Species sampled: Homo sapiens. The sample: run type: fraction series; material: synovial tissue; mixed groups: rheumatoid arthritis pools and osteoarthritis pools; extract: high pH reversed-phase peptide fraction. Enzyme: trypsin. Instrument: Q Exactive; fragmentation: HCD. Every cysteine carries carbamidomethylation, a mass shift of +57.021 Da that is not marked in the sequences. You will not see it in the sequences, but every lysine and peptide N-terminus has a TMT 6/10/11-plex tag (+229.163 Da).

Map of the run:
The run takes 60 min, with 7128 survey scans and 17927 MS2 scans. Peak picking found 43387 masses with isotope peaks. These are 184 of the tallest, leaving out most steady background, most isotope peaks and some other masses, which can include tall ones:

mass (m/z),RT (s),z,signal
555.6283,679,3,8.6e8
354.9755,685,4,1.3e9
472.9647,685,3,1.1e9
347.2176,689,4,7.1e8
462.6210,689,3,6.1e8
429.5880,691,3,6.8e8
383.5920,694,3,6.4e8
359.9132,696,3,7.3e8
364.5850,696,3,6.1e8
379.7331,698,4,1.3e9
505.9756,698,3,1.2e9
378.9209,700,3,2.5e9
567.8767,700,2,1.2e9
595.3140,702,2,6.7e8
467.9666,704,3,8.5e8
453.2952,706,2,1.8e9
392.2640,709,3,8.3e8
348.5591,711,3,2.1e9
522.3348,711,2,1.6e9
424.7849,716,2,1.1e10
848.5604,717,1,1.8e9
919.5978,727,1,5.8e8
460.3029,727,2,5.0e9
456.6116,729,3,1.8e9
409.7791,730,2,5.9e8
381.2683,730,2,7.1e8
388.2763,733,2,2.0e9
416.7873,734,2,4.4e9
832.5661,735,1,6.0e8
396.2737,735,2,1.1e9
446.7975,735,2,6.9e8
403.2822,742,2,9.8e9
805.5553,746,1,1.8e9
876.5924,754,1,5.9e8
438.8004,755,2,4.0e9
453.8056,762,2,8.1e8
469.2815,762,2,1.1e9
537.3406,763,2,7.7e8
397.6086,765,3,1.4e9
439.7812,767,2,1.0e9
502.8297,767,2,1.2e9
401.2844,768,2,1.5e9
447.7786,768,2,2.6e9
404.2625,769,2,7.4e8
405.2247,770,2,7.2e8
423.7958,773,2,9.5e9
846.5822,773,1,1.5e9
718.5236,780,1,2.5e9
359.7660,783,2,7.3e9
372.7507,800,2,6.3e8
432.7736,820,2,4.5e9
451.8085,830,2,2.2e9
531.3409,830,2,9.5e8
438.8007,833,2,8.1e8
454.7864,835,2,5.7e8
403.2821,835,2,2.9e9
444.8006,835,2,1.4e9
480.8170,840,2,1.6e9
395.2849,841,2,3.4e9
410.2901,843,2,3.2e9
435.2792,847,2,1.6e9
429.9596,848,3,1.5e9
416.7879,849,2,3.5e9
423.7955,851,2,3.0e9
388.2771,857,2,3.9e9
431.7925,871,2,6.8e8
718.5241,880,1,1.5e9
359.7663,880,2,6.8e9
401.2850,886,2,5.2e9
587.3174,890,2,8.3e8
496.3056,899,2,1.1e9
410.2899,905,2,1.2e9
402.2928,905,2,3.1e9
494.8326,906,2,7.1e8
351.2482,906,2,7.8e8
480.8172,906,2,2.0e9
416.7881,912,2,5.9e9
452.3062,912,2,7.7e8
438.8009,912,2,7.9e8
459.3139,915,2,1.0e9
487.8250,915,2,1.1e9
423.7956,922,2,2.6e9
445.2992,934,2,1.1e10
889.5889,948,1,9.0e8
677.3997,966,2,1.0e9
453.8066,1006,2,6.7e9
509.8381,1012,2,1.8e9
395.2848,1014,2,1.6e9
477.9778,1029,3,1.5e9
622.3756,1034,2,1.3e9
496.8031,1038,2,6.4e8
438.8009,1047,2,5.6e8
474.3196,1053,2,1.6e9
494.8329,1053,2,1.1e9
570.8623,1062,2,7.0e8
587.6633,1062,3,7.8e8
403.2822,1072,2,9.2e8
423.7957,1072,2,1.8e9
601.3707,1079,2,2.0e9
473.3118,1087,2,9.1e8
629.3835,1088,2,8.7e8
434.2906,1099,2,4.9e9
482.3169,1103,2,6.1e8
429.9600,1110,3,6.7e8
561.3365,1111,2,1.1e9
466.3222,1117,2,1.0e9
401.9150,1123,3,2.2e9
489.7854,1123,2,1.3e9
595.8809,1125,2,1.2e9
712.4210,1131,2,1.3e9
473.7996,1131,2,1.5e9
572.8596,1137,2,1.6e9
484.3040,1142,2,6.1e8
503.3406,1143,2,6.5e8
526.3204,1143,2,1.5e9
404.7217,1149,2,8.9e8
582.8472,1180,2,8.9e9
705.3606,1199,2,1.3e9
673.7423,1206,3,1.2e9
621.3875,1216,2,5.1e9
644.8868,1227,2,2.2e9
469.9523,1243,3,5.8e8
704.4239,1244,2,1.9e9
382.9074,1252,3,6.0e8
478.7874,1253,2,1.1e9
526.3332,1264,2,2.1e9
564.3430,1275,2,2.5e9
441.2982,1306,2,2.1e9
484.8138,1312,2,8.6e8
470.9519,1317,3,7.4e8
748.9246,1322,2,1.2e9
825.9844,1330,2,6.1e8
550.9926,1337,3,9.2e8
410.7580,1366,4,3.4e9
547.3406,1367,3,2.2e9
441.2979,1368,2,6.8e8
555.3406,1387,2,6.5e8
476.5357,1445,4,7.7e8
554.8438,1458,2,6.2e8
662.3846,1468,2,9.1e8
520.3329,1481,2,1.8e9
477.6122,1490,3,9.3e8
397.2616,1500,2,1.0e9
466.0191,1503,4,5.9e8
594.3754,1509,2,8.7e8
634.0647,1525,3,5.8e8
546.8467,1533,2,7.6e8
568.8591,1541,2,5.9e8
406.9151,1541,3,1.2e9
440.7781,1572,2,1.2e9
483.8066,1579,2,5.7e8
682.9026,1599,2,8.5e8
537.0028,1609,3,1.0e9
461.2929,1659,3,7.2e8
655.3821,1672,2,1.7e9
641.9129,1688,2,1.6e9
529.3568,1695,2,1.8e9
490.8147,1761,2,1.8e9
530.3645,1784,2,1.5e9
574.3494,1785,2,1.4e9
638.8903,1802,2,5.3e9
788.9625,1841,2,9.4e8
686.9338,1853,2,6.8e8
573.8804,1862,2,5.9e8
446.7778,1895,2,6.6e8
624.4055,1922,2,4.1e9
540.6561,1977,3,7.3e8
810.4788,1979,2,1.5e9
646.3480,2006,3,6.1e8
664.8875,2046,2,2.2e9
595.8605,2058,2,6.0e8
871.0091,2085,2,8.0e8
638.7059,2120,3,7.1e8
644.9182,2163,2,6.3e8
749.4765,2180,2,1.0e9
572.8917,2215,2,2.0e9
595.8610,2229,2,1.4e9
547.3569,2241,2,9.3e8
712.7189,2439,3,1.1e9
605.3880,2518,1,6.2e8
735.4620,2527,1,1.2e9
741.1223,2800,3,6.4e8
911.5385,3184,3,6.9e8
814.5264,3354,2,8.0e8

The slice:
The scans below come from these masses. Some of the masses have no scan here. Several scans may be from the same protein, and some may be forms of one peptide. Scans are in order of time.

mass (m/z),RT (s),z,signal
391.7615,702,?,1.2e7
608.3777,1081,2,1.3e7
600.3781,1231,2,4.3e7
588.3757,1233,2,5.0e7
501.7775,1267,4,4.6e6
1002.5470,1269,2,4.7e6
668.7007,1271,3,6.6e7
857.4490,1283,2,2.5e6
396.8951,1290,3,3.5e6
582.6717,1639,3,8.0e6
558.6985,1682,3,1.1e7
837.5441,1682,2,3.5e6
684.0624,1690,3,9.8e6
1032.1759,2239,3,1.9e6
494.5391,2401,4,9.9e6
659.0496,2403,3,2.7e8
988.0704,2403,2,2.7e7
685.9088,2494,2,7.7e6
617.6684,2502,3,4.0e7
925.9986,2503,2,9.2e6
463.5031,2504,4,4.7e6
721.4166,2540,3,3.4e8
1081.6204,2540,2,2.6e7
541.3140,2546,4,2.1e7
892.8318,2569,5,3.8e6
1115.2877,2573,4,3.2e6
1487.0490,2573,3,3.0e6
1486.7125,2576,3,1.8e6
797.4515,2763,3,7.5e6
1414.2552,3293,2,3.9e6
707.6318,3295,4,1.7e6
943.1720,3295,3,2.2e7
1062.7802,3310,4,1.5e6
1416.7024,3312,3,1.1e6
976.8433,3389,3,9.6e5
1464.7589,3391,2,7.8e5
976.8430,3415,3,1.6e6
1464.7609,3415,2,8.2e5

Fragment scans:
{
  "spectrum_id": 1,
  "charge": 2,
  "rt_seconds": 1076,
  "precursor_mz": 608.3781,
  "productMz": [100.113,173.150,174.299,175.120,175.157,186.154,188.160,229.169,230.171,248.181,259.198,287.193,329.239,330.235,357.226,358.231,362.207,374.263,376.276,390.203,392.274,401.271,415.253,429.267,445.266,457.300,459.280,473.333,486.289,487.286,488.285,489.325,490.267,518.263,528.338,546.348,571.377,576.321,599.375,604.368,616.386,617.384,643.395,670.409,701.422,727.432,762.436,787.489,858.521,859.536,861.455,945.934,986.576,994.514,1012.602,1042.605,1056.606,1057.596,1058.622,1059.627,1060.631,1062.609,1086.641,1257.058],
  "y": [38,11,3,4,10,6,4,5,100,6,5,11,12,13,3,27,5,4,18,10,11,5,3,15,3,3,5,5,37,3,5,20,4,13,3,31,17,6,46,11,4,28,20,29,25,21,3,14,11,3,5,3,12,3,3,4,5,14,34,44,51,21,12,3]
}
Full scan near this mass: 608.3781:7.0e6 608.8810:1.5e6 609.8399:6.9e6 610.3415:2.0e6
Suggested sequence: GAAGIAGP[Oxidation]K (strong, 90%)
Ion assignments: {"230.171": "cleaved tag", "259.198": "a1", "287.193": "b1", "330.235": "a2", "357.226": "y5-NH3++", "358.231": "b2", "376.276": "y1", "401.271": "a3", "429.267": "b3", "486.289": "b4", "489.325": "y2", "528.338": "y3-H2O", "546.348": "y3", "571.377": "a5", "599.375": "b5", "617.384": "y4", "670.409": "b6", "727.432": "b7", "787.489": "y6", "858.521": "y7"}

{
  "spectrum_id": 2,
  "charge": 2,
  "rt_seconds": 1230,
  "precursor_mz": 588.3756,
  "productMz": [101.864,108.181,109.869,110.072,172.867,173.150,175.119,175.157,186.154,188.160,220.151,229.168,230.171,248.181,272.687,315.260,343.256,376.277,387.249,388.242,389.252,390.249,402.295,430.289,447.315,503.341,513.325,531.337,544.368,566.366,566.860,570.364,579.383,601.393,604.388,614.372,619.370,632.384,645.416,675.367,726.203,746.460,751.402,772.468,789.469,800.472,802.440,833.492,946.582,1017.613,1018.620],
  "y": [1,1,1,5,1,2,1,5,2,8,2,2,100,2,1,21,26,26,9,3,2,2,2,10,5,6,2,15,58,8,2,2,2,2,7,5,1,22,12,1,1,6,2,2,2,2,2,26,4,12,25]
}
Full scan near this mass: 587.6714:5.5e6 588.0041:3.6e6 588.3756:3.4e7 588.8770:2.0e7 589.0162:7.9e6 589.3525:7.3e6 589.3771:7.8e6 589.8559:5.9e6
Suggested sequence: ISTTPAK (very strong, 99%)
Ion assignments: {"230.171": "cleaved tag", "315.260": "a1", "343.256": "b1", "376.277": "y1", "402.295": "a2", "430.289": "b2", "447.315": "y2", "503.341": "a3", "513.325": "b3-H2O", "531.337": "b3", "544.368": "y3", "604.388": "a4", "614.372": "b4-H2O", "632.384": "b4", "645.416": "y4", "746.460": "y5", "800.472": "b6", "833.492": "y6"}

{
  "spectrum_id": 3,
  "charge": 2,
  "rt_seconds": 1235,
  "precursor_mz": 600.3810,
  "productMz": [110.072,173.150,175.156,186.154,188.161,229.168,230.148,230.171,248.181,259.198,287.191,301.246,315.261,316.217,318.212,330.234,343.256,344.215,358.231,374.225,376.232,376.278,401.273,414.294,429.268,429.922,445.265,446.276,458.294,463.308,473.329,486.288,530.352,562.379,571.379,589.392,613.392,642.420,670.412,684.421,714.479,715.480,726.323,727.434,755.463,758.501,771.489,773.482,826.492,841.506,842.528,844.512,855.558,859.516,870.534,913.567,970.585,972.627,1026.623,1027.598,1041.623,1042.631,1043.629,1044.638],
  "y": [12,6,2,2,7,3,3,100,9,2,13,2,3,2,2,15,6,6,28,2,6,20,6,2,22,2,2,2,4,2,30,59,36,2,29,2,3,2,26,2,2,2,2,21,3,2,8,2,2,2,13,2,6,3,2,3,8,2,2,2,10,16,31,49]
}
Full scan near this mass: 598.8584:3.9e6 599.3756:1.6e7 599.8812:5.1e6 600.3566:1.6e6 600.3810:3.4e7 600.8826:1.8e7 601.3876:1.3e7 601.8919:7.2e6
Relative to scan 1, the neutral mass is about 15.99 Da lighter. The peaks in common include scan 1's b1, b2, b3, b4, b6, b7 and y1. Shifted by that mass: scan 1's y2 to 473.329, y3 to 530.352, y6 to 771.489, y7 to 842.528.
Suggested sequence: GAAGIAGPK (very strong, 99%)
Ion assignments: {"230.171": "cleaved tag", "259.198": "a1", "287.191": "b1", "330.234": "a2", "358.231": "b2", "376.278": "y1", "401.273": "a3", "429.268": "b3", "458.294": "a4", "473.329": "y2", "486.288": "b4", "530.352": "y3", "642.420": "a6", "670.412": "b6", "714.479": "y5", "727.434": "b7", "771.489": "y6", "842.528": "y7", "913.567": "y8"}

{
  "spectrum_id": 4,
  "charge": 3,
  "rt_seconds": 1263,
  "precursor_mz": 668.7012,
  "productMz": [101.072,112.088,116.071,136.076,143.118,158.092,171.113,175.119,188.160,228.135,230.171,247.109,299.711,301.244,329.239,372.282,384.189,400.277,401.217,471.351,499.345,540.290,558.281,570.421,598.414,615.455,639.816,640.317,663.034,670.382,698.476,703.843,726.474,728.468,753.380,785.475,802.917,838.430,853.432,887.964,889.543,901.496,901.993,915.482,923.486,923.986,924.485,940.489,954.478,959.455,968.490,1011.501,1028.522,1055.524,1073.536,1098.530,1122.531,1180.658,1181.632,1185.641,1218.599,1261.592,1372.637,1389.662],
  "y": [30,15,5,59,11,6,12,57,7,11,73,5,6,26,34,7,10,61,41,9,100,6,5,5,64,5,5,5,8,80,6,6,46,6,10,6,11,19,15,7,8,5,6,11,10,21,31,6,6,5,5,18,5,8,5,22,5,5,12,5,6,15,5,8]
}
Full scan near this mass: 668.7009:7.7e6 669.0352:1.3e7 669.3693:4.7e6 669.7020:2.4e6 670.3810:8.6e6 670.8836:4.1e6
Suggested sequence: VAVVQYSGTGQQRPER (very strong, 99%)
Ion assignments: {"101.072": "Imm-Q", "112.088": "Imm-R-NH3", "136.076": "Imm-Y", "143.118": "int(AV-CO)", "158.092": "y1-NH3", "171.113": "int(AV)", "175.119": "y1", "228.135": "int(VQ)", "230.171": "cleaved tag", "301.244": "a1", "329.239": "b1", "372.282": "a2", "384.189": "y3-NH3", "400.277": "b2", "401.217": "y3", "471.351": "a3", "499.345": "b3", "540.290": "y4-NH3", "558.281": "y10++", "570.421": "a4", "598.414": "b4", "639.816": "y11++", "640.317": "y11++ isotope", "698.476": "a5", "703.843": "y12++", "726.474": "b5", "753.380": "y13++", "802.917": "y14++", "838.430": "y15++", "853.432": "y7-NH3", "889.543": "b6", "915.482": "b15++", "954.478": "y8-NH3", "1011.501": "y9-NH3", "1028.522": "y9", "1098.530": "y10-NH3", "1261.592": "y11-NH3", "1389.662": "y12-NH3"}

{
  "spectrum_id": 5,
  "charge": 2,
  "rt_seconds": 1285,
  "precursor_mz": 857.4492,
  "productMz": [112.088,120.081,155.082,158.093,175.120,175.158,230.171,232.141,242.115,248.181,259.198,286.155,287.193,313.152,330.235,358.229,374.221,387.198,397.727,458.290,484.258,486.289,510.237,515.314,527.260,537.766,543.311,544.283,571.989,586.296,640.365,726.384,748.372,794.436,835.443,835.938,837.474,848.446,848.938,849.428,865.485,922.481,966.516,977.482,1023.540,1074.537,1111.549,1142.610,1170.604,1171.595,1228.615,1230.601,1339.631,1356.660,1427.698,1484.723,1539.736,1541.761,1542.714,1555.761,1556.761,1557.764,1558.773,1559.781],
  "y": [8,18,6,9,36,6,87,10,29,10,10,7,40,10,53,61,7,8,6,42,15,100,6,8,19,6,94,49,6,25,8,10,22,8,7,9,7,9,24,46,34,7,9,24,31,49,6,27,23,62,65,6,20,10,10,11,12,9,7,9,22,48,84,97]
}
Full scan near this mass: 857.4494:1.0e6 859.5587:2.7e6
Suggested sequence: GAQGPPGATGFP[Oxidation]GAAGR (moderate, 70%)
Ion assignments: {"112.088": "Imm-R-NH3", "120.081": "Imm-F", "155.082": "int(GP)", "158.093": "y1-NH3", "175.120": "y1", "230.171": "cleaved tag", "232.141": "y2", "242.115": "int(P[Oxidation]GA)", "259.198": "a1", "286.155": "y3-NH3", "287.193": "b1", "313.152": "int(P[Oxidation]GAA)", "330.235": "a2", "358.229": "b2", "374.221": "y4", "458.290": "a3", "486.289": "b3", "515.314": "a4", "527.260": "y6-NH3", "537.766": "y12++", "543.311": "b4", "544.283": "y6", "586.296": "y13++", "640.365": "b5", "748.372": "y8", "794.436": "b7", "837.474": "a8", "848.446": "p-H2O++", "848.938": "p-NH3++", "849.428": "y9", "865.485": "b8", "966.516": "b9", "977.482": "y11", "1023.540": "b10", "1074.537": "y12", "1142.610": "a11", "1170.604": "b11", "1171.595": "y13", "1228.615": "y14", "1339.631": "y15-NH3", "1356.660": "y15", "1427.698": "y16"}

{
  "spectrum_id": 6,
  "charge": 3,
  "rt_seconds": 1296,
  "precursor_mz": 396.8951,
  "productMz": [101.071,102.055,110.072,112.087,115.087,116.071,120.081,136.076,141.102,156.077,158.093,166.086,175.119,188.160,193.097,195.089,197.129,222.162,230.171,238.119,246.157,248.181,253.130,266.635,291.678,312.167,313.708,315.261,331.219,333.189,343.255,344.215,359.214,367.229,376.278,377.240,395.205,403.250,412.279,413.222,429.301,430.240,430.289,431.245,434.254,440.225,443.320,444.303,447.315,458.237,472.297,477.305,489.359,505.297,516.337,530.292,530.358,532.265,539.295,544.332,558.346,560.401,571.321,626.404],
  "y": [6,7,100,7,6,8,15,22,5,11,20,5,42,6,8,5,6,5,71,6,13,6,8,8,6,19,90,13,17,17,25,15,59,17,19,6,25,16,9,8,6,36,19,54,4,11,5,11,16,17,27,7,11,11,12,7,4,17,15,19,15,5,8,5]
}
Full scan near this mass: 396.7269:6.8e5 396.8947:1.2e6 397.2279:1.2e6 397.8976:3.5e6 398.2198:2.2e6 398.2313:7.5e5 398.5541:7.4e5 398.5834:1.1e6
Suggested sequence: NSLLHGYR (very strong, 99%)
Ion assignments: {"110.072": "Imm-H", "112.087": "Imm-R-NH3", "136.076": "Imm-Y", "158.093": "y1-NH3", "175.119": "y1", "230.171": "cleaved tag", "266.635": "y4++", "344.215": "b1", "395.205": "y3", "403.250": "a2", "431.245": "b2", "516.337": "a3", "532.265": "y4", "544.332": "b3"}

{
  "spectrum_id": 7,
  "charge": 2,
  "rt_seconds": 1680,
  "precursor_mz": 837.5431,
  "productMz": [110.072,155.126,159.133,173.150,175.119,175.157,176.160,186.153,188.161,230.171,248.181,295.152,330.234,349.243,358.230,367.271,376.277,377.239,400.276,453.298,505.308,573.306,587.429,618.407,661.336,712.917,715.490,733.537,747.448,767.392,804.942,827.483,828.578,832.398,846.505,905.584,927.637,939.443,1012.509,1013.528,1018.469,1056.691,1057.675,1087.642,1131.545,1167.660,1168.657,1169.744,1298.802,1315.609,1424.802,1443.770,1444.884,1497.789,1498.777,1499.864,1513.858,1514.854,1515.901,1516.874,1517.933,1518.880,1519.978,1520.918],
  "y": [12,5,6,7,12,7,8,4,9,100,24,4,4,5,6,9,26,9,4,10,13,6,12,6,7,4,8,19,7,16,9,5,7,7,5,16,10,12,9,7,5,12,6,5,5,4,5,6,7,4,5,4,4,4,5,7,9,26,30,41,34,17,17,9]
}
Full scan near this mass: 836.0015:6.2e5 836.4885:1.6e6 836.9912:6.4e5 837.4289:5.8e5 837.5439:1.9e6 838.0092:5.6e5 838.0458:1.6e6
Suggested sequence: KQLVEIEK (very strong, 99%)
Ion assignments: {"230.171": "cleaved tag", "376.277": "y1", "505.308": "y2", "587.429": "b1", "618.407": "y3", "715.490": "b2", "747.448": "y4", "828.578": "b3", "846.505": "y5", "927.637": "b4", "1056.691": "b5", "1087.642": "y7", "1169.744": "b6", "1298.802": "b7"}

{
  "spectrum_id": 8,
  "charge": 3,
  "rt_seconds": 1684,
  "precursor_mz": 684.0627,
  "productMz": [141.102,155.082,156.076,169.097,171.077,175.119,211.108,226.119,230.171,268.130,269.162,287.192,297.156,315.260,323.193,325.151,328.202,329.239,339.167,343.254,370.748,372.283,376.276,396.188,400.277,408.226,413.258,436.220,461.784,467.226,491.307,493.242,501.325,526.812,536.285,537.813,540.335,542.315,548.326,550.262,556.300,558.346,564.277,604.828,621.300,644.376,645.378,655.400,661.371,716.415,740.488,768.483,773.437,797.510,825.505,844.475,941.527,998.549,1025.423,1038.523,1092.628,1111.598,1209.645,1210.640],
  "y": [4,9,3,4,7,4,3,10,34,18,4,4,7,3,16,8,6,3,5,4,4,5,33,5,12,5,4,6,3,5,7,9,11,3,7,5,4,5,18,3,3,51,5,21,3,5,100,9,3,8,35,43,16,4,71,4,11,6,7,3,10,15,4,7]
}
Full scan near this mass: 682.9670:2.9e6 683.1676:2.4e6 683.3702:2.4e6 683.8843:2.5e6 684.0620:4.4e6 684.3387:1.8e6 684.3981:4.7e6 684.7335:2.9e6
Suggested sequence: GLTGPIGPPGPAGANGEK selected as M+2 (strong, 85%)
Ion assignments: {"226.119": "int(GPA)", "230.171": "cleaved tag", "287.192": "b1", "297.156": "int(PAGA)", "372.283": "a2", "376.276": "y1", "400.277": "b2", "501.325": "b3", "540.335": "b4-H2O", "558.346": "b4", "655.400": "b5", "740.488": "a6", "768.483": "b6", "797.510": "a7", "825.505": "b7"}

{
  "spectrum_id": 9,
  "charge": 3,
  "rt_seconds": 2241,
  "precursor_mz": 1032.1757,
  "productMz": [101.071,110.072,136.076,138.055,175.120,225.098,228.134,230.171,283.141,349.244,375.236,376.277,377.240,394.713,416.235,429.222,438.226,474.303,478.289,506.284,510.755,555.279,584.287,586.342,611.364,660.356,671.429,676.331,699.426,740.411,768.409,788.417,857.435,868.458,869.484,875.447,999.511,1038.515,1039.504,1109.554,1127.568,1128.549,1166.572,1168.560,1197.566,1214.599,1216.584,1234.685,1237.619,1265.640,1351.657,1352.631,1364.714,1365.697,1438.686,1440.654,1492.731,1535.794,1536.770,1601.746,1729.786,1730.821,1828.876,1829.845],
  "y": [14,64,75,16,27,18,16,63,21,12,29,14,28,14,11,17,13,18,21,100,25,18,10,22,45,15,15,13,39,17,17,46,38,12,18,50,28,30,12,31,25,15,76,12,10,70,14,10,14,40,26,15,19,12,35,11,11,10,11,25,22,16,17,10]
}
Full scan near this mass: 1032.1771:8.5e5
Suggested sequence: FEPGQSYAGVVQYSHSQMQEHVSLR selected as M+1 (very strong, 98%)
Ion assignments: {"101.071": "Imm-Q", "110.072": "Imm-H", "136.076": "Imm-Y", "175.120": "y1", "225.098": "int(SH)", "228.134": "int(VQ)", "230.171": "cleaved tag", "283.141": "int(PGQ)", "349.244": "a1", "375.236": "y3", "377.240": "b1", "474.303": "y4", "478.289": "a2", "506.284": "b2", "555.279": "y9-H2O++", "611.364": "y5", "660.356": "b4", "676.331": "y11++", "740.411": "y6", "788.417": "b5", "857.435": "b6-H2O", "868.458": "y7", "875.447": "b6", "999.511": "y8", "1038.515": "b7", "1039.504": "b17-NH3++", "1109.554": "b8", "1127.568": "y9", "1166.572": "b9", "1168.560": "b19-H2O++", "1197.566": "y10-NH3", "1214.599": "y10", "1265.640": "b10", "1351.657": "y11", "1364.714": "b11", "1438.686": "y12", "1601.746": "y13", "1828.876": "y15"}

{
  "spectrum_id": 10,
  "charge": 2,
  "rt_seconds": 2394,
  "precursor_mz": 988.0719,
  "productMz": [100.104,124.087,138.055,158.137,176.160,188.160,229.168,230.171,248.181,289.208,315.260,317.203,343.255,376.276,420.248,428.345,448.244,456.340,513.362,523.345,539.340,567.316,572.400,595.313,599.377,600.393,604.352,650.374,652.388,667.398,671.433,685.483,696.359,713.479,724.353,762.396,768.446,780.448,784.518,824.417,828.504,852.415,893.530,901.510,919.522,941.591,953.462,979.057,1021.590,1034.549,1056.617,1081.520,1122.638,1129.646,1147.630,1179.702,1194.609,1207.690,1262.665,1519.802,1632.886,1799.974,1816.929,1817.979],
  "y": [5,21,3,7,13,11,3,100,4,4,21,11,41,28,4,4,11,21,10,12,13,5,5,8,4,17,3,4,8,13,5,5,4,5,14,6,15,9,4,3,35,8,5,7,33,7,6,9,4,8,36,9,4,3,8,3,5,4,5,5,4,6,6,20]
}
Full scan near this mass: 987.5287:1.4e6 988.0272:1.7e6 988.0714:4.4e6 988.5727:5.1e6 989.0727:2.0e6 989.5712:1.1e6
Suggested sequence: LLGSIEIDHTQYK (very strong, 99%)
Ion assignments: {"230.171": "cleaved tag", "315.260": "a1", "343.255": "b1", "376.276": "y1", "428.345": "a2", "456.340": "b2", "513.362": "b3", "539.340": "y2", "567.316": "y7++", "572.400": "a4", "600.393": "b4", "604.352": "b9++", "650.374": "y3-NH3", "667.398": "y3", "685.483": "a5", "713.479": "b5", "768.446": "y4", "979.057": "p-H2O++", "1179.702": "a9", "1207.690": "b9", "1262.665": "y8", "1519.802": "y11", "1632.886": "y12"}

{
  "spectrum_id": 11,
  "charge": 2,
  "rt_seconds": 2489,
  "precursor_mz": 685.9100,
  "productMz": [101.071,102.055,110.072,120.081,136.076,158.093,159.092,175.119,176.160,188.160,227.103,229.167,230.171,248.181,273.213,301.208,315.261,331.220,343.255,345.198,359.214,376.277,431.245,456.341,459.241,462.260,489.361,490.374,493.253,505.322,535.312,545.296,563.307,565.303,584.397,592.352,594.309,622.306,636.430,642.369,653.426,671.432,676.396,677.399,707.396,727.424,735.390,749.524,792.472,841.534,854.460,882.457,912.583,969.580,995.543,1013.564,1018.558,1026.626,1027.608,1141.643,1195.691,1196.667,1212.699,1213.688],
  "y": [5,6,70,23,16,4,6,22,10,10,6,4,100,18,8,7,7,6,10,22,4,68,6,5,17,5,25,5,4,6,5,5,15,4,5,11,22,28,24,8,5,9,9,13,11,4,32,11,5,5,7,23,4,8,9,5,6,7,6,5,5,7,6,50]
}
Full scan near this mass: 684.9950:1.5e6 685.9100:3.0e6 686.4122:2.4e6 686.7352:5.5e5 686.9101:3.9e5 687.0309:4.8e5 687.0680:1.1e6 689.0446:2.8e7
Suggested sequence: DNYLFLK (very strong, 99%)
Ion assignments: {"120.081": "Imm-F", "136.076": "Imm-Y", "230.171": "cleaved tag", "345.198": "b1", "376.277": "y1", "431.245": "a2", "459.241": "b2", "489.361": "y2", "594.309": "a3", "622.306": "b3", "636.430": "y3", "677.399": "p-NH3++", "707.396": "a4", "735.390": "b4", "854.460": "a5", "882.457": "b5", "912.583": "y5", "995.543": "b6", "1026.626": "y6"}

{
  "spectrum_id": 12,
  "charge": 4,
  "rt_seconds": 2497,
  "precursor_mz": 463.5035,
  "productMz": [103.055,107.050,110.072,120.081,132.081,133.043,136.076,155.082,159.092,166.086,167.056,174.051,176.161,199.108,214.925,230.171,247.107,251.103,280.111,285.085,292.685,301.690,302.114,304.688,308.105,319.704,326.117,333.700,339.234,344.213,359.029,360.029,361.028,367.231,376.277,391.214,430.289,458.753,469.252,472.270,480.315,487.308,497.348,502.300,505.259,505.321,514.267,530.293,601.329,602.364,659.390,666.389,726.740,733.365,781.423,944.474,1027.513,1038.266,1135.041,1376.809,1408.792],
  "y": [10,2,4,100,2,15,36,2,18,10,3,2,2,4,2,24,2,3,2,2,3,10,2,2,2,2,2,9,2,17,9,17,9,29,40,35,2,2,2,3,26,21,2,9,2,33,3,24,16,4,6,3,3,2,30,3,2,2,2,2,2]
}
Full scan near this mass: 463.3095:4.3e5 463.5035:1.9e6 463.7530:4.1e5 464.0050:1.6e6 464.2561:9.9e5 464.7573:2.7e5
Suggested sequence: HLWDYTFGPEK (very strong, 99%)
Ion assignments: {"110.072": "Imm-H", "120.081": "Imm-F", "136.076": "Imm-Y", "155.082": "int(GP)", "159.092": "Imm-W", "230.171": "cleaved tag", "292.685": "y3-H2O++", "301.690": "y3++", "302.114": "int(WD)", "333.700": "b3++", "339.234": "a1", "367.231": "b1", "376.277": "y1", "391.214": "b4++", "480.315": "b2", "487.308": "y2-H2O", "505.321": "y2", "514.267": "b6-H2O++", "602.364": "y3", "659.390": "y4", "666.389": "b3", "781.423": "b4", "944.474": "b5", "1027.513": "b6-H2O"}

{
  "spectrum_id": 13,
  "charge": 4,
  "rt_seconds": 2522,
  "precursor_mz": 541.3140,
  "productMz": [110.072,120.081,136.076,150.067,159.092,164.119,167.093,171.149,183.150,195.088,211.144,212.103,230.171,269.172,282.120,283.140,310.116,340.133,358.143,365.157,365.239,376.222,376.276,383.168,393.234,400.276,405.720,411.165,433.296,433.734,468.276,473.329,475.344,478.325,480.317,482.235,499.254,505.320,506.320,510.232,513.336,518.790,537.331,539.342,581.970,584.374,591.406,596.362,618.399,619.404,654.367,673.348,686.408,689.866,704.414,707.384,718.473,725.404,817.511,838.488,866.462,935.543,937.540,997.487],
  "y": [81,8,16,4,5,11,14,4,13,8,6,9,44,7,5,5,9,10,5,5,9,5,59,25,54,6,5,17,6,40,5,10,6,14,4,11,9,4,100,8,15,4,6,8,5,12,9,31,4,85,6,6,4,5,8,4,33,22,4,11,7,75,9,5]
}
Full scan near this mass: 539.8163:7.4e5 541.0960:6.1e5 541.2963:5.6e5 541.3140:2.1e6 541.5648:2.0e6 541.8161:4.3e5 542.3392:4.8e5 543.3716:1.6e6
Suggested sequence: YLIVVTDGHPLEGYK (very strong, 99%)
Ion assignments: {"110.072": "Imm-H", "136.076": "Imm-Y", "167.093": "int(GH-CO)", "183.150": "int(PL-CO)", "195.088": "int(GH)", "211.144": "int(PL)", "230.171": "cleaved tag", "310.116": "int(DGH)", "365.239": "a1", "376.276": "y1", "393.234": "b1", "411.165": "int(TDGH)", "468.276": "y6++", "478.325": "a2", "506.320": "b2", "539.342": "y2", "591.406": "a3", "596.362": "y3", "619.404": "b3", "673.348": "y10++", "718.473": "b4", "725.404": "y4", "838.488": "y5", "935.543": "y6"}

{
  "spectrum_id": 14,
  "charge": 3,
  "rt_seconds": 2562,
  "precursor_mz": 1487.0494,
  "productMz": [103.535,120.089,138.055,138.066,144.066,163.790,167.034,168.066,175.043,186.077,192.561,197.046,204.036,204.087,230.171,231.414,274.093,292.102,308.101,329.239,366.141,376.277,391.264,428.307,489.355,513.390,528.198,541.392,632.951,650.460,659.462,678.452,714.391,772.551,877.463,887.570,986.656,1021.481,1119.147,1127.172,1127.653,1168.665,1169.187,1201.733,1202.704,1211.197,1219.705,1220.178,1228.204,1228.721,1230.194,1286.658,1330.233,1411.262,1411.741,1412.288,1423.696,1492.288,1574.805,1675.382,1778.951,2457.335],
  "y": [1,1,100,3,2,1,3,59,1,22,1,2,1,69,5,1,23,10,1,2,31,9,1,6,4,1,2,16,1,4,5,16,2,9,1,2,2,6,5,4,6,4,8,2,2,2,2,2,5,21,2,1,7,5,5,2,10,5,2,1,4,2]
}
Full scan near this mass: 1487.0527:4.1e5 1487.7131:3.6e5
Suggested sequence: VVLHPN[Glycan:HexNAc4Hex5NeuAc2]YSQVDIGLIK selected as M+1 (strong, 90%)
Ion assignments: {"138.055": "HexNAc fragment", "144.066": "HexNAc fragment", "168.066": "HexNAc-2H2O", "186.077": "HexNAc-H2O", "204.087": "HexNAc", "230.171": "cleaved tag", "274.093": "NeuAc-H2O", "292.102": "NeuAc", "329.239": "b1", "366.141": "HexHexNAc", "376.277": "y1", "428.307": "b2", "489.355": "y2", "513.390": "a3", "528.198": "Hex2HexNAc", "541.392": "b3", "650.460": "a4", "659.462": "y4", "678.452": "b4", "772.551": "y5", "887.570": "y6", "986.656": "y7", "1127.172": "Y0++", "1201.733": "y9", "1228.721": "Y1++", "1330.233": "Y2++", "1411.262": "Y3++", "1492.288": "Y4++"}

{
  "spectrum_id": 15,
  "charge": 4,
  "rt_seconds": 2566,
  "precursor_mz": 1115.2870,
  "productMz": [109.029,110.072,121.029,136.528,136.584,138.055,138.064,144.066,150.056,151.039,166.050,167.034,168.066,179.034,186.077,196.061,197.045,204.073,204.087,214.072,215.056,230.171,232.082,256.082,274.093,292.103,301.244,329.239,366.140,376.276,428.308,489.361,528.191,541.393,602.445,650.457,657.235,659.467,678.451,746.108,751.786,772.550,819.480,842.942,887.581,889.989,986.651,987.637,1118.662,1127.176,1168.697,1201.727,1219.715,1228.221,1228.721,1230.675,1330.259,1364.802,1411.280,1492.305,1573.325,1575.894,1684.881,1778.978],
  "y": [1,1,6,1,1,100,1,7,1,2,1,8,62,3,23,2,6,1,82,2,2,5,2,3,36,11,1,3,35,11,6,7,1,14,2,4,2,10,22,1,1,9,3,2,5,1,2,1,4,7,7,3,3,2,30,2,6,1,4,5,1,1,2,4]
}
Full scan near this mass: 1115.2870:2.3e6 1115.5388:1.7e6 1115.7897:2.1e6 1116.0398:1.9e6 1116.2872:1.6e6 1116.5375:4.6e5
Suggested sequence: VVLHPN[Glycan:HexNAc4Hex5NeuAc2]YSQVDIGLIK (strong, 90%)
Ion assignments: {"110.072": "Imm-H", "138.055": "HexNAc fragment", "144.066": "HexNAc fragment", "168.066": "HexNAc-2H2O", "186.077": "HexNAc-H2O", "204.087": "HexNAc", "230.171": "cleaved tag", "274.093": "NeuAc-H2O", "292.103": "NeuAc", "301.244": "a1", "329.239": "b1", "366.140": "HexHexNAc", "376.276": "y1", "428.308": "b2", "489.361": "y2", "528.191": "Hex2HexNAc", "541.393": "b3", "602.445": "y3", "650.457": "a4", "657.235": "HexHexNAcNeuAc", "659.467": "y4", "678.451": "b4", "751.786": "Y0+++", "772.550": "y5", "819.480": "Y1+++", "887.581": "y6", "986.651": "y7", "1127.176": "Y0++", "1201.727": "y9", "1228.721": "Y1++", "1330.259": "Y2++", "1364.802": "y10", "1411.280": "Y3++", "1492.305": "Y4++", "1573.325": "Y5++", "1575.894": "y12"}

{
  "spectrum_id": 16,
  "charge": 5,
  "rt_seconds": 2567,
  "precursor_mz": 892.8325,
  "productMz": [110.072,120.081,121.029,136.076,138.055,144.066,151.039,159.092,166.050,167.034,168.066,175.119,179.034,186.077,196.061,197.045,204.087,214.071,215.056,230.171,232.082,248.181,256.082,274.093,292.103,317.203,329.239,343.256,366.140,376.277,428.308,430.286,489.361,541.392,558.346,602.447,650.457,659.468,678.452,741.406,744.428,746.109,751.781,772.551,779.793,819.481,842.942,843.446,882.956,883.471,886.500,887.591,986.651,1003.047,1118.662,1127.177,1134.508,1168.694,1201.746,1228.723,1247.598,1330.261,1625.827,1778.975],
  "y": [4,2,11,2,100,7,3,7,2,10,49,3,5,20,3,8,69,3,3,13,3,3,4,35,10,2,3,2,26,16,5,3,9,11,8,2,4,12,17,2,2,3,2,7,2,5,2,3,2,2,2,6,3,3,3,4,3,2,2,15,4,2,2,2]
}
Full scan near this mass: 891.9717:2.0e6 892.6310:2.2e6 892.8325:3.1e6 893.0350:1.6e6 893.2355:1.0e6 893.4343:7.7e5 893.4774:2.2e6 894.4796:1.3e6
Suggested sequence: VVLHPN[Glycan:HexNAc4Hex5NeuAc2]YSQVDIGLIK selected as M+2 (strong, 90%)
Ion assignments: {"110.072": "Imm-H", "136.076": "Imm-Y", "138.055": "HexNAc fragment", "144.066": "HexNAc fragment", "168.066": "HexNAc-2H2O", "186.077": "HexNAc-H2O", "204.087": "HexNAc", "230.171": "cleaved tag", "274.093": "NeuAc-H2O", "292.103": "NeuAc", "329.239": "b1", "366.140": "HexHexNAc", "376.277": "y1", "428.308": "b2", "489.361": "y2", "541.392": "b3", "602.447": "y3", "650.457": "a4", "659.468": "y4", "678.452": "b4", "741.406": "b11++", "751.781": "Y0+++", "772.551": "y5", "819.481": "Y1+++", "986.651": "y7", "1127.177": "Y0++", "1201.746": "y9", "1228.723": "Y1++", "1330.261": "Y2++"}

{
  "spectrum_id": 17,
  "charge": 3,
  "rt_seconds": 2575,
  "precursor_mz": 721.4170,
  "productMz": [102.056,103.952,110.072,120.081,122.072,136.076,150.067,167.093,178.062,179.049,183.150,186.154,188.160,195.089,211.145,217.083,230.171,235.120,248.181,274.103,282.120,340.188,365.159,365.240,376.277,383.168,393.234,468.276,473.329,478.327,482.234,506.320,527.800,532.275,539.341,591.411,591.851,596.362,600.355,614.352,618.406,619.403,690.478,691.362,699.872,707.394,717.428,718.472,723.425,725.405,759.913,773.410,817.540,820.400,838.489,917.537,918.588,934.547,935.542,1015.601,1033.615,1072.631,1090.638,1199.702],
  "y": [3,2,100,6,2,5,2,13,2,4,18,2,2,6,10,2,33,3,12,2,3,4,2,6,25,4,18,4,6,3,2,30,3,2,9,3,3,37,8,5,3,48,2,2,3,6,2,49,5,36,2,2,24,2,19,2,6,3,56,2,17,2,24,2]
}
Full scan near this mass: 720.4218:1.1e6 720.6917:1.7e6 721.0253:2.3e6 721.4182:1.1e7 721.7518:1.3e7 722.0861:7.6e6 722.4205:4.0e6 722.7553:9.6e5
Same neutral mass as scan 13, at another charge. The peaks in common include that scan's b4, y1, y2, y3, y4, y5, y6 and y6++.
Suggested sequence: YLIVVTDGHPLEGYK (very strong, 99%)
Ion assignments: {"102.056": "Imm-E", "110.072": "Imm-H", "136.076": "Imm-Y", "167.093": "int(GH-CO)", "183.150": "int(PL-CO)", "195.089": "int(GH)", "211.145": "int(PL)", "217.083": "int(TD)", "230.171": "cleaved tag", "235.120": "int(HP)", "274.103": "int(TDG)", "340.188": "int(PLE)", "365.240": "a1", "376.277": "y1", "393.234": "b1", "468.276": "y6++", "478.327": "a2", "506.320": "b2", "527.800": "y7-H2O++", "539.341": "y2", "591.411": "a3", "596.362": "y3", "614.352": "b9++", "619.403": "b3", "690.478": "a4", "707.394": "y4-H2O", "718.472": "b4", "725.405": "y4", "817.540": "b5", "838.489": "y5", "917.537": "y6-H2O", "918.588": "b6", "935.542": "y6", "1015.601": "b7-H2O", "1033.615": "b7", "1072.631": "b8-H2O", "1090.638": "b8"}

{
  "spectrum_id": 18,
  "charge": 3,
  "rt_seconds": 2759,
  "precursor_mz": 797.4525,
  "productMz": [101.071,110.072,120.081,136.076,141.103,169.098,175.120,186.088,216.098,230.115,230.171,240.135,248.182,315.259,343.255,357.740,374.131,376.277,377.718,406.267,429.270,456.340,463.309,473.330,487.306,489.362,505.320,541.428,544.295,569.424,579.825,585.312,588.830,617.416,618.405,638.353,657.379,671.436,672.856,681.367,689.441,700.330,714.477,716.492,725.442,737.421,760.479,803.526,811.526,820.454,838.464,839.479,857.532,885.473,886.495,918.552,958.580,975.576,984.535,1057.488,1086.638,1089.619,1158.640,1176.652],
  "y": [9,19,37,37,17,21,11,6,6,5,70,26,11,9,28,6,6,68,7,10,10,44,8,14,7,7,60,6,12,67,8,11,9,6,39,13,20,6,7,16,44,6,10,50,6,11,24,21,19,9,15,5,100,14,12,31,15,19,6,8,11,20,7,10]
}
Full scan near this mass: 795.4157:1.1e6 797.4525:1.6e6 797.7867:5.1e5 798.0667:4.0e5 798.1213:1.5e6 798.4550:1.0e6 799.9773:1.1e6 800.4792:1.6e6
Suggested sequence: LLLFSDGNSQGATPAAIEK (very strong, 99%)
Ion assignments: {"101.071": "Imm-Q", "120.081": "Imm-F", "141.103": "int(PA-CO)", "169.098": "int(PA)", "186.088": "int(QG)", "216.098": "int(SQ)", "230.115": "int(GAT)", "230.171": "cleaved tag", "240.135": "int(PAA)", "315.259": "a1", "343.255": "b1", "374.131": "int(SDGN)", "376.277": "y1", "429.270": "y6++", "456.340": "b2", "487.306": "y2-H2O", "505.320": "y2", "541.428": "a3", "569.424": "b3", "618.405": "y3", "671.436": "y4-H2O", "689.441": "y4", "716.492": "b4", "760.479": "y5", "803.526": "b5", "857.532": "y6", "918.552": "b6", "958.580": "y7", "975.576": "b7", "1086.638": "y9", "1089.619": "b8", "1158.640": "b9-H2O", "1176.652": "b9"}

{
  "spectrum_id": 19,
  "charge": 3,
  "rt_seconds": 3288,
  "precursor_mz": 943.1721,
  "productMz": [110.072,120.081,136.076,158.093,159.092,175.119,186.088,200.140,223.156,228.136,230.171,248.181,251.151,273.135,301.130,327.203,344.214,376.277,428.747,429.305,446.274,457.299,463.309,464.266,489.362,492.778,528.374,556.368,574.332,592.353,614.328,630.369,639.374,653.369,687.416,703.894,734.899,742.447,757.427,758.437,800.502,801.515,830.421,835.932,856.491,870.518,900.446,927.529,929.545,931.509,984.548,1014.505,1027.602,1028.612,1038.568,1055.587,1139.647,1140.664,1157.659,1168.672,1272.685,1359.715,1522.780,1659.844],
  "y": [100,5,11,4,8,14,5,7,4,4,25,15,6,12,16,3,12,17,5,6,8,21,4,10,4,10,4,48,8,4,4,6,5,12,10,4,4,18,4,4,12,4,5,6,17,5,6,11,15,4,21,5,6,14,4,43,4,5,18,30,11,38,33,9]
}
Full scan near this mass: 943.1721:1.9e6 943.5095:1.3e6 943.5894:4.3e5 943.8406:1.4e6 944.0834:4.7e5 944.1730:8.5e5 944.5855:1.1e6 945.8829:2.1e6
Suggested sequence: NLVWNAGALHYSDEVEIIQGLTR (very strong, 99%)
Ion assignments: {"110.072": "Imm-H", "136.076": "Imm-Y", "158.093": "y1-NH3", "159.092": "Imm-W", "175.119": "y1", "186.088": "int(NA)", "223.156": "int(LH-CO)", "230.171": "cleaved tag", "251.151": "int(LH)", "273.135": "int(WN-CO)", "301.130": "int(WN)", "344.214": "b1", "429.305": "a2", "446.274": "y4", "457.299": "b2", "528.374": "a3", "556.368": "b3", "574.332": "y5", "653.369": "b10++", "687.416": "y6", "734.899": "b11++", "742.447": "b4", "800.502": "y7", "830.421": "y14++", "835.932": "b13++", "856.491": "b5", "900.446": "b14++", "927.529": "b6", "929.545": "y8", "984.548": "b7", "1014.505": "b16++", "1028.612": "y9", "1038.568": "b8-NH3", "1055.587": "b8", "1139.647": "y10-H2O", "1157.659": "y10", "1168.672": "b9", "1272.685": "y11", "1359.715": "y12", "1522.780": "y13", "1659.844": "y14"}

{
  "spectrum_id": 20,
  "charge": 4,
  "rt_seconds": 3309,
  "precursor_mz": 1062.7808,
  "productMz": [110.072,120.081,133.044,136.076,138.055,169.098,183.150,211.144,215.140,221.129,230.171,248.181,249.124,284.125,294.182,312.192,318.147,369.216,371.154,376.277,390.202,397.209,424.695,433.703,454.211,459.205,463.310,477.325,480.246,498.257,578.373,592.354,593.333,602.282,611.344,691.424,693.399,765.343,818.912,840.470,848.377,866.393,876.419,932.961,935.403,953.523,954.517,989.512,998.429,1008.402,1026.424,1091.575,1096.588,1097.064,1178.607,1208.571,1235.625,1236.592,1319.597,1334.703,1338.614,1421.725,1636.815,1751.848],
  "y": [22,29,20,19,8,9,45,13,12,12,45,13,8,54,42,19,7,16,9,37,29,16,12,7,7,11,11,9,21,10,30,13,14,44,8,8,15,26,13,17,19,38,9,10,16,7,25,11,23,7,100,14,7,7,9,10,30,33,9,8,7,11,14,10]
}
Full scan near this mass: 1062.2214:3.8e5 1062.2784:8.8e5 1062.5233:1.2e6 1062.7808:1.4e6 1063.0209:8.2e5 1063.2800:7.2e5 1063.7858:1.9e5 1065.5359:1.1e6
Suggested sequence: CPDYTCPITFSSPADITILLDGSASVGSHNFDTTK selected as M+2 (very strong, 99%)
Ion assignments: {"110.072": "Imm-H", "120.081": "Imm-F", "133.044": "Imm-C(cam)", "136.076": "Imm-Y", "169.098": "int(PA)", "183.150": "int(PI-CO)", "211.144": "int(PI)", "215.140": "int(IT)", "221.129": "int(TF-CO)", "230.171": "cleaved tag", "249.124": "int(TF)", "284.125": "int(PAD)", "294.182": "int(PIT-H2O)", "312.192": "int(PIT)", "376.277": "y1", "390.202": "b1", "397.209": "int(PADI)", "477.325": "y2", "498.257": "y12+++", "578.373": "y3", "602.282": "b3", "611.344": "int(PADITI)", "693.399": "y4", "765.343": "b4", "818.912": "y14++", "840.470": "y5", "848.377": "b5-H2O", "866.393": "b5", "876.419": "y15++", "932.961": "y16++", "954.517": "y6", "989.512": "y17++", "998.429": "a6", "1026.424": "b6", "1091.575": "y7", "1178.607": "y8", "1235.625": "y9", "1319.597": "b9-H2O", "1334.703": "y10", "1421.725": "y11", "1636.815": "y14", "1751.848": "y15"}

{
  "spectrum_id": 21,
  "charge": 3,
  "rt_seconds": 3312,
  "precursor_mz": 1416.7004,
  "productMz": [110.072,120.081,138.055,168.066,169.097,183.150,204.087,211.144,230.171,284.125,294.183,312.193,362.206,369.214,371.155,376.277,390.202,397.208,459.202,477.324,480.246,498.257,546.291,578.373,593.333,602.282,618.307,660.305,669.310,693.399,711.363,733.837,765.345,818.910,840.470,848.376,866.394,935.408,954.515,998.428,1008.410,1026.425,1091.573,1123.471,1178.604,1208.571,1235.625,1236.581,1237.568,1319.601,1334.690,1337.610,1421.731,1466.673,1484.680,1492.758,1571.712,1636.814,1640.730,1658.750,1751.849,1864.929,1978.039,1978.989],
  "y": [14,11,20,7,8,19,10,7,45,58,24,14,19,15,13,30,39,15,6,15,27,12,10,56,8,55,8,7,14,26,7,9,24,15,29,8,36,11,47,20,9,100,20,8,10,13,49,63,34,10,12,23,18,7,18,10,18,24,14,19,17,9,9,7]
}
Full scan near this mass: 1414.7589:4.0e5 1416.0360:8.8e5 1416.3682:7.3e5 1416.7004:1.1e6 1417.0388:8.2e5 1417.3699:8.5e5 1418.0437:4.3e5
Suggested sequence: CPDYTCPITFSSPADITILLDGSASVGSHNFDTTK selected as M+2 (very strong, 99%)
Ion assignments: {"110.072": "Imm-H", "120.081": "Imm-F", "169.097": "int(PA)", "183.150": "int(PI-CO)", "211.144": "int(PI)", "230.171": "cleaved tag", "284.125": "int(PAD)", "294.183": "int(PIT-H2O)", "312.193": "int(PIT)", "362.206": "a1", "371.155": "int(SPAD)", "376.277": "y1", "390.202": "b1", "397.208": "int(PADI)", "477.324": "y2", "498.257": "int(PADIT)", "546.291": "y7++", "578.373": "y3", "602.282": "b3", "693.399": "y4", "711.363": "y11++", "765.345": "b4", "818.910": "y14++", "840.470": "y5", "848.376": "b5-H2O", "866.394": "b5", "954.515": "y6", "998.428": "a6", "1008.410": "b6-H2O", "1026.425": "b6", "1091.573": "y7", "1123.471": "b7", "1178.604": "y8", "1235.625": "y9", "1319.601": "b9-H2O", "1334.690": "y10", "1337.610": "b9", "1421.731": "y11", "1466.673": "b10-H2O", "1484.680": "b10", "1492.758": "y12", "1571.712": "b11", "1636.814": "y14", "1640.730": "b12-H2O", "1658.750": "b12", "1751.849": "y15", "1864.929": "y16"}

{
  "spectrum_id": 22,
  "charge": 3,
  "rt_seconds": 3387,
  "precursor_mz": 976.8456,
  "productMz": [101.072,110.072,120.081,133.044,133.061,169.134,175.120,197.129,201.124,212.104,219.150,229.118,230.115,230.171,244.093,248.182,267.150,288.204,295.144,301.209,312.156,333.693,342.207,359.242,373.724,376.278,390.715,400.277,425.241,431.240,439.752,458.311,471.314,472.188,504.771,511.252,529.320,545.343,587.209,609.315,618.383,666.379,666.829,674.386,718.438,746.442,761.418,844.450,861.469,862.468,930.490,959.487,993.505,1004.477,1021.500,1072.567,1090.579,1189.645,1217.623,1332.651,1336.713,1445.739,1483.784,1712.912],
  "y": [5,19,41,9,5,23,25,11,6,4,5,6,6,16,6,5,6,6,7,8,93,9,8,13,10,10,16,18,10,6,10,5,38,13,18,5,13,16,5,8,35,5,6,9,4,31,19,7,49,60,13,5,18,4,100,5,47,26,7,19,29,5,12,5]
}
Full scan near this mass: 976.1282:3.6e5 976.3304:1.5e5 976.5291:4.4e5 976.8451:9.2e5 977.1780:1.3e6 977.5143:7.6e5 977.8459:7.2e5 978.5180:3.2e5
Suggested sequence: AVAFQDCPVDLFFVLDTSESVALR (very strong, 99%)
Ion assignments: {"101.072": "Imm-Q", "120.081": "Imm-F", "133.044": "Imm-C(cam)", "169.134": "int(PV-CO)", "175.120": "y1", "197.129": "int(PV)", "201.124": "int(DL-CO)", "229.118": "int(DL)", "230.171": "cleaved tag", "244.093": "int(QD)", "267.150": "int(FF-CO)", "288.204": "y2", "295.144": "int(FF)", "301.209": "b1", "312.156": "int(PVD)", "359.242": "y3", "400.277": "b2", "425.241": "int(PVDL)", "458.311": "y4", "471.314": "b3", "472.188": "int(DCPV)", "545.343": "y5", "618.383": "b4", "674.386": "y6", "746.442": "b5", "761.418": "y7", "844.450": "b6-NH3", "861.469": "b6", "862.468": "y8", "959.487": "y9-H2O", "993.505": "a7", "1004.477": "b7-NH3", "1021.500": "b7", "1072.567": "y10-H2O", "1090.579": "y10", "1189.645": "y11", "1217.623": "b9", "1332.651": "b10", "1336.713": "y12", "1445.739": "b11", "1483.784": "y13"}

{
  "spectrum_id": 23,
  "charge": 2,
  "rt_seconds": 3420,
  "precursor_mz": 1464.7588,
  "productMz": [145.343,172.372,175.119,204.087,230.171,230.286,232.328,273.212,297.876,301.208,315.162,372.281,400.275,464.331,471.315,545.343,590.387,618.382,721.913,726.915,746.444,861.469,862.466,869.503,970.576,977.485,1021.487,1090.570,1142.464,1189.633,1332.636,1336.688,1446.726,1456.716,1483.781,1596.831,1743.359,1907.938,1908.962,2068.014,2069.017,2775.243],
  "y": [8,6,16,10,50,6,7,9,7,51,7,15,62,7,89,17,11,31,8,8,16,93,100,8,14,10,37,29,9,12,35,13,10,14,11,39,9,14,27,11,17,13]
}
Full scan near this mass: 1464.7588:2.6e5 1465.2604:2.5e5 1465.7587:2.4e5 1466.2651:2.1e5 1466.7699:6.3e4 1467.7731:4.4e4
The same neutral mass as scan 22, in a different charge state. Recurring here: that scan's b10, y1, y5, y8, y10, y11, y12 and y13.
Suggested sequence: AVAFQDCPVDLFFVLDTSESVALR (very strong, 99%)
Ion assignments: {"175.119": "y1", "230.171": "cleaved tag", "273.212": "a1", "301.208": "b1", "372.281": "a2", "400.275": "b2", "471.315": "b3", "545.343": "y5", "590.387": "a4", "618.382": "b4", "746.444": "b5", "861.469": "b6", "862.466": "y8", "977.485": "y9", "1021.487": "b7", "1090.570": "y10", "1189.633": "y11", "1332.636": "b10", "1336.688": "y12", "1483.781": "y13", "2068.014": "y18", "2069.017": "y18 isotope"}

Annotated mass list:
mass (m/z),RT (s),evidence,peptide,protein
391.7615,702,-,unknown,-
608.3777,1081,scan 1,GAAGIAGP[Oxidation]K,COL2A1
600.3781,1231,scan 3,GAAGIAGPK,COL2A1
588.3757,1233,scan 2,ISTTPAK,ITGB1
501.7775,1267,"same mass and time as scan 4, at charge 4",VAVVQYSGTGQQRPER,COL6A1
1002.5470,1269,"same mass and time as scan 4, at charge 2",VAVVQYSGTGQQRPER,COL6A1
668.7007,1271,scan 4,VAVVQYSGTGQQRPER,COL6A1
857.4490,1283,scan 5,GAQGPPGATGFP[Oxidation]GAAGR (uncertain),"COL2A1, if the peptide is right"
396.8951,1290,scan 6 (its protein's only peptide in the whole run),NSLLHGYR,TBC1D17 (rests on one peptide)
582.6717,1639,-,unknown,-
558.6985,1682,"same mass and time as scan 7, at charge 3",KQLVEIEK,HP (or a close relative)
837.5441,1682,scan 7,KQLVEIEK,HP (or a close relative)
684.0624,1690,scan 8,GLTGPIGPPGPAGANGEK selected as M+2,COL2A1
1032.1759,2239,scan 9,FEPGQSYAGVVQYSHSQMQEHVSLR selected as M+1,COL6A1
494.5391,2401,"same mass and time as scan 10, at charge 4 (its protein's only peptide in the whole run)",LLGSIEIDHTQYK,MYH4 (rests on one peptide)
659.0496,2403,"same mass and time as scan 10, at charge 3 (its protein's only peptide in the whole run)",LLGSIEIDHTQYK,MYH4 (rests on one peptide)
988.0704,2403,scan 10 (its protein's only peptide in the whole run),LLGSIEIDHTQYK,MYH4 (rests on one peptide)
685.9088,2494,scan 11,DNYLFLK,PADI2
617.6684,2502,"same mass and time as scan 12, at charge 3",HLWDYTFGPEK,ACTR2
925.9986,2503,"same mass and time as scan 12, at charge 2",HLWDYTFGPEK,ACTR2
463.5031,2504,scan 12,HLWDYTFGPEK,ACTR2
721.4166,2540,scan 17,YLIVVTDGHPLEGYK,COL6A1
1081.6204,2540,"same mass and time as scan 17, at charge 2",YLIVVTDGHPLEGYK,COL6A1
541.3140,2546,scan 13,YLIVVTDGHPLEGYK,COL6A1
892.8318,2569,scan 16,VVLHPN[Glycan:HexNAc4Hex5NeuAc2]YSQVDIGLIK selected as M+2,HP
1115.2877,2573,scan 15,VVLHPN[Glycan:HexNAc4Hex5NeuAc2]YSQVDIGLIK,HP
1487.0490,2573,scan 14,VVLHPN[Glycan:HexNAc4Hex5NeuAc2]YSQVDIGLIK selected as M+1,HP
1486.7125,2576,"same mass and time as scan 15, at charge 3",VVLHPN[Glycan:HexNAc4Hex5NeuAc2]YSQVDIGLIK,HP
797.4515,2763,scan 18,LLLFSDGNSQGATPAAIEK,COL6A1
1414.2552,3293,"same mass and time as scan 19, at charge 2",NLVWNAGALHYSDEVEIIQGLTR,COL6A1
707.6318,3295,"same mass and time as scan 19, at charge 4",NLVWNAGALHYSDEVEIIQGLTR,COL6A1
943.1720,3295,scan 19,NLVWNAGALHYSDEVEIIQGLTR,COL6A1
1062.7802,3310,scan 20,CPDYTCPITFSSPADITILLDGSASVGSHNFDTTK selected as M+2,COL6A1
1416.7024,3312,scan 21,CPDYTCPITFSSPADITILLDGSASVGSHNFDTTK selected as M+2,COL6A1
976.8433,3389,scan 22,AVAFQDCPVDLFFVLDTSESVALR,COL6A1
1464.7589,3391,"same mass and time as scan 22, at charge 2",AVAFQDCPVDLFFVLDTSESVALR,COL6A1
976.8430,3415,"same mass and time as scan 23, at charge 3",AVAFQDCPVDLFFVLDTSESVALR,COL6A1
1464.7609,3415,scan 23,AVAFQDCPVDLFFVLDTSESVALR,COL6A1

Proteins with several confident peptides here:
- Scans 1, 3 and 8: 2 peptides of Collagen alpha-1(II) chain (COL2A1, P02458). These scans cover residues 756-764 and 786-803 of its 1487 residues. Scan 5 may belong here too.
- Scans 4, 9, 13, 17, 18, 19, 20, 21, 22 and 23: 7 peptides of Collagen alpha-1(VI) chain (COL6A1, P12109). These scans cover residues 28-51, 83-105, 152-166, 653-677, 815-849, 873-888 and 939-957 of its 1028 residues.
- Scans 7, 14, 15 and 16: 2 peptides of Haptoglobin (HP, P00738). These scans cover residues 228-251 of its 406 residues. 1 of the peptides could also come from a close relative.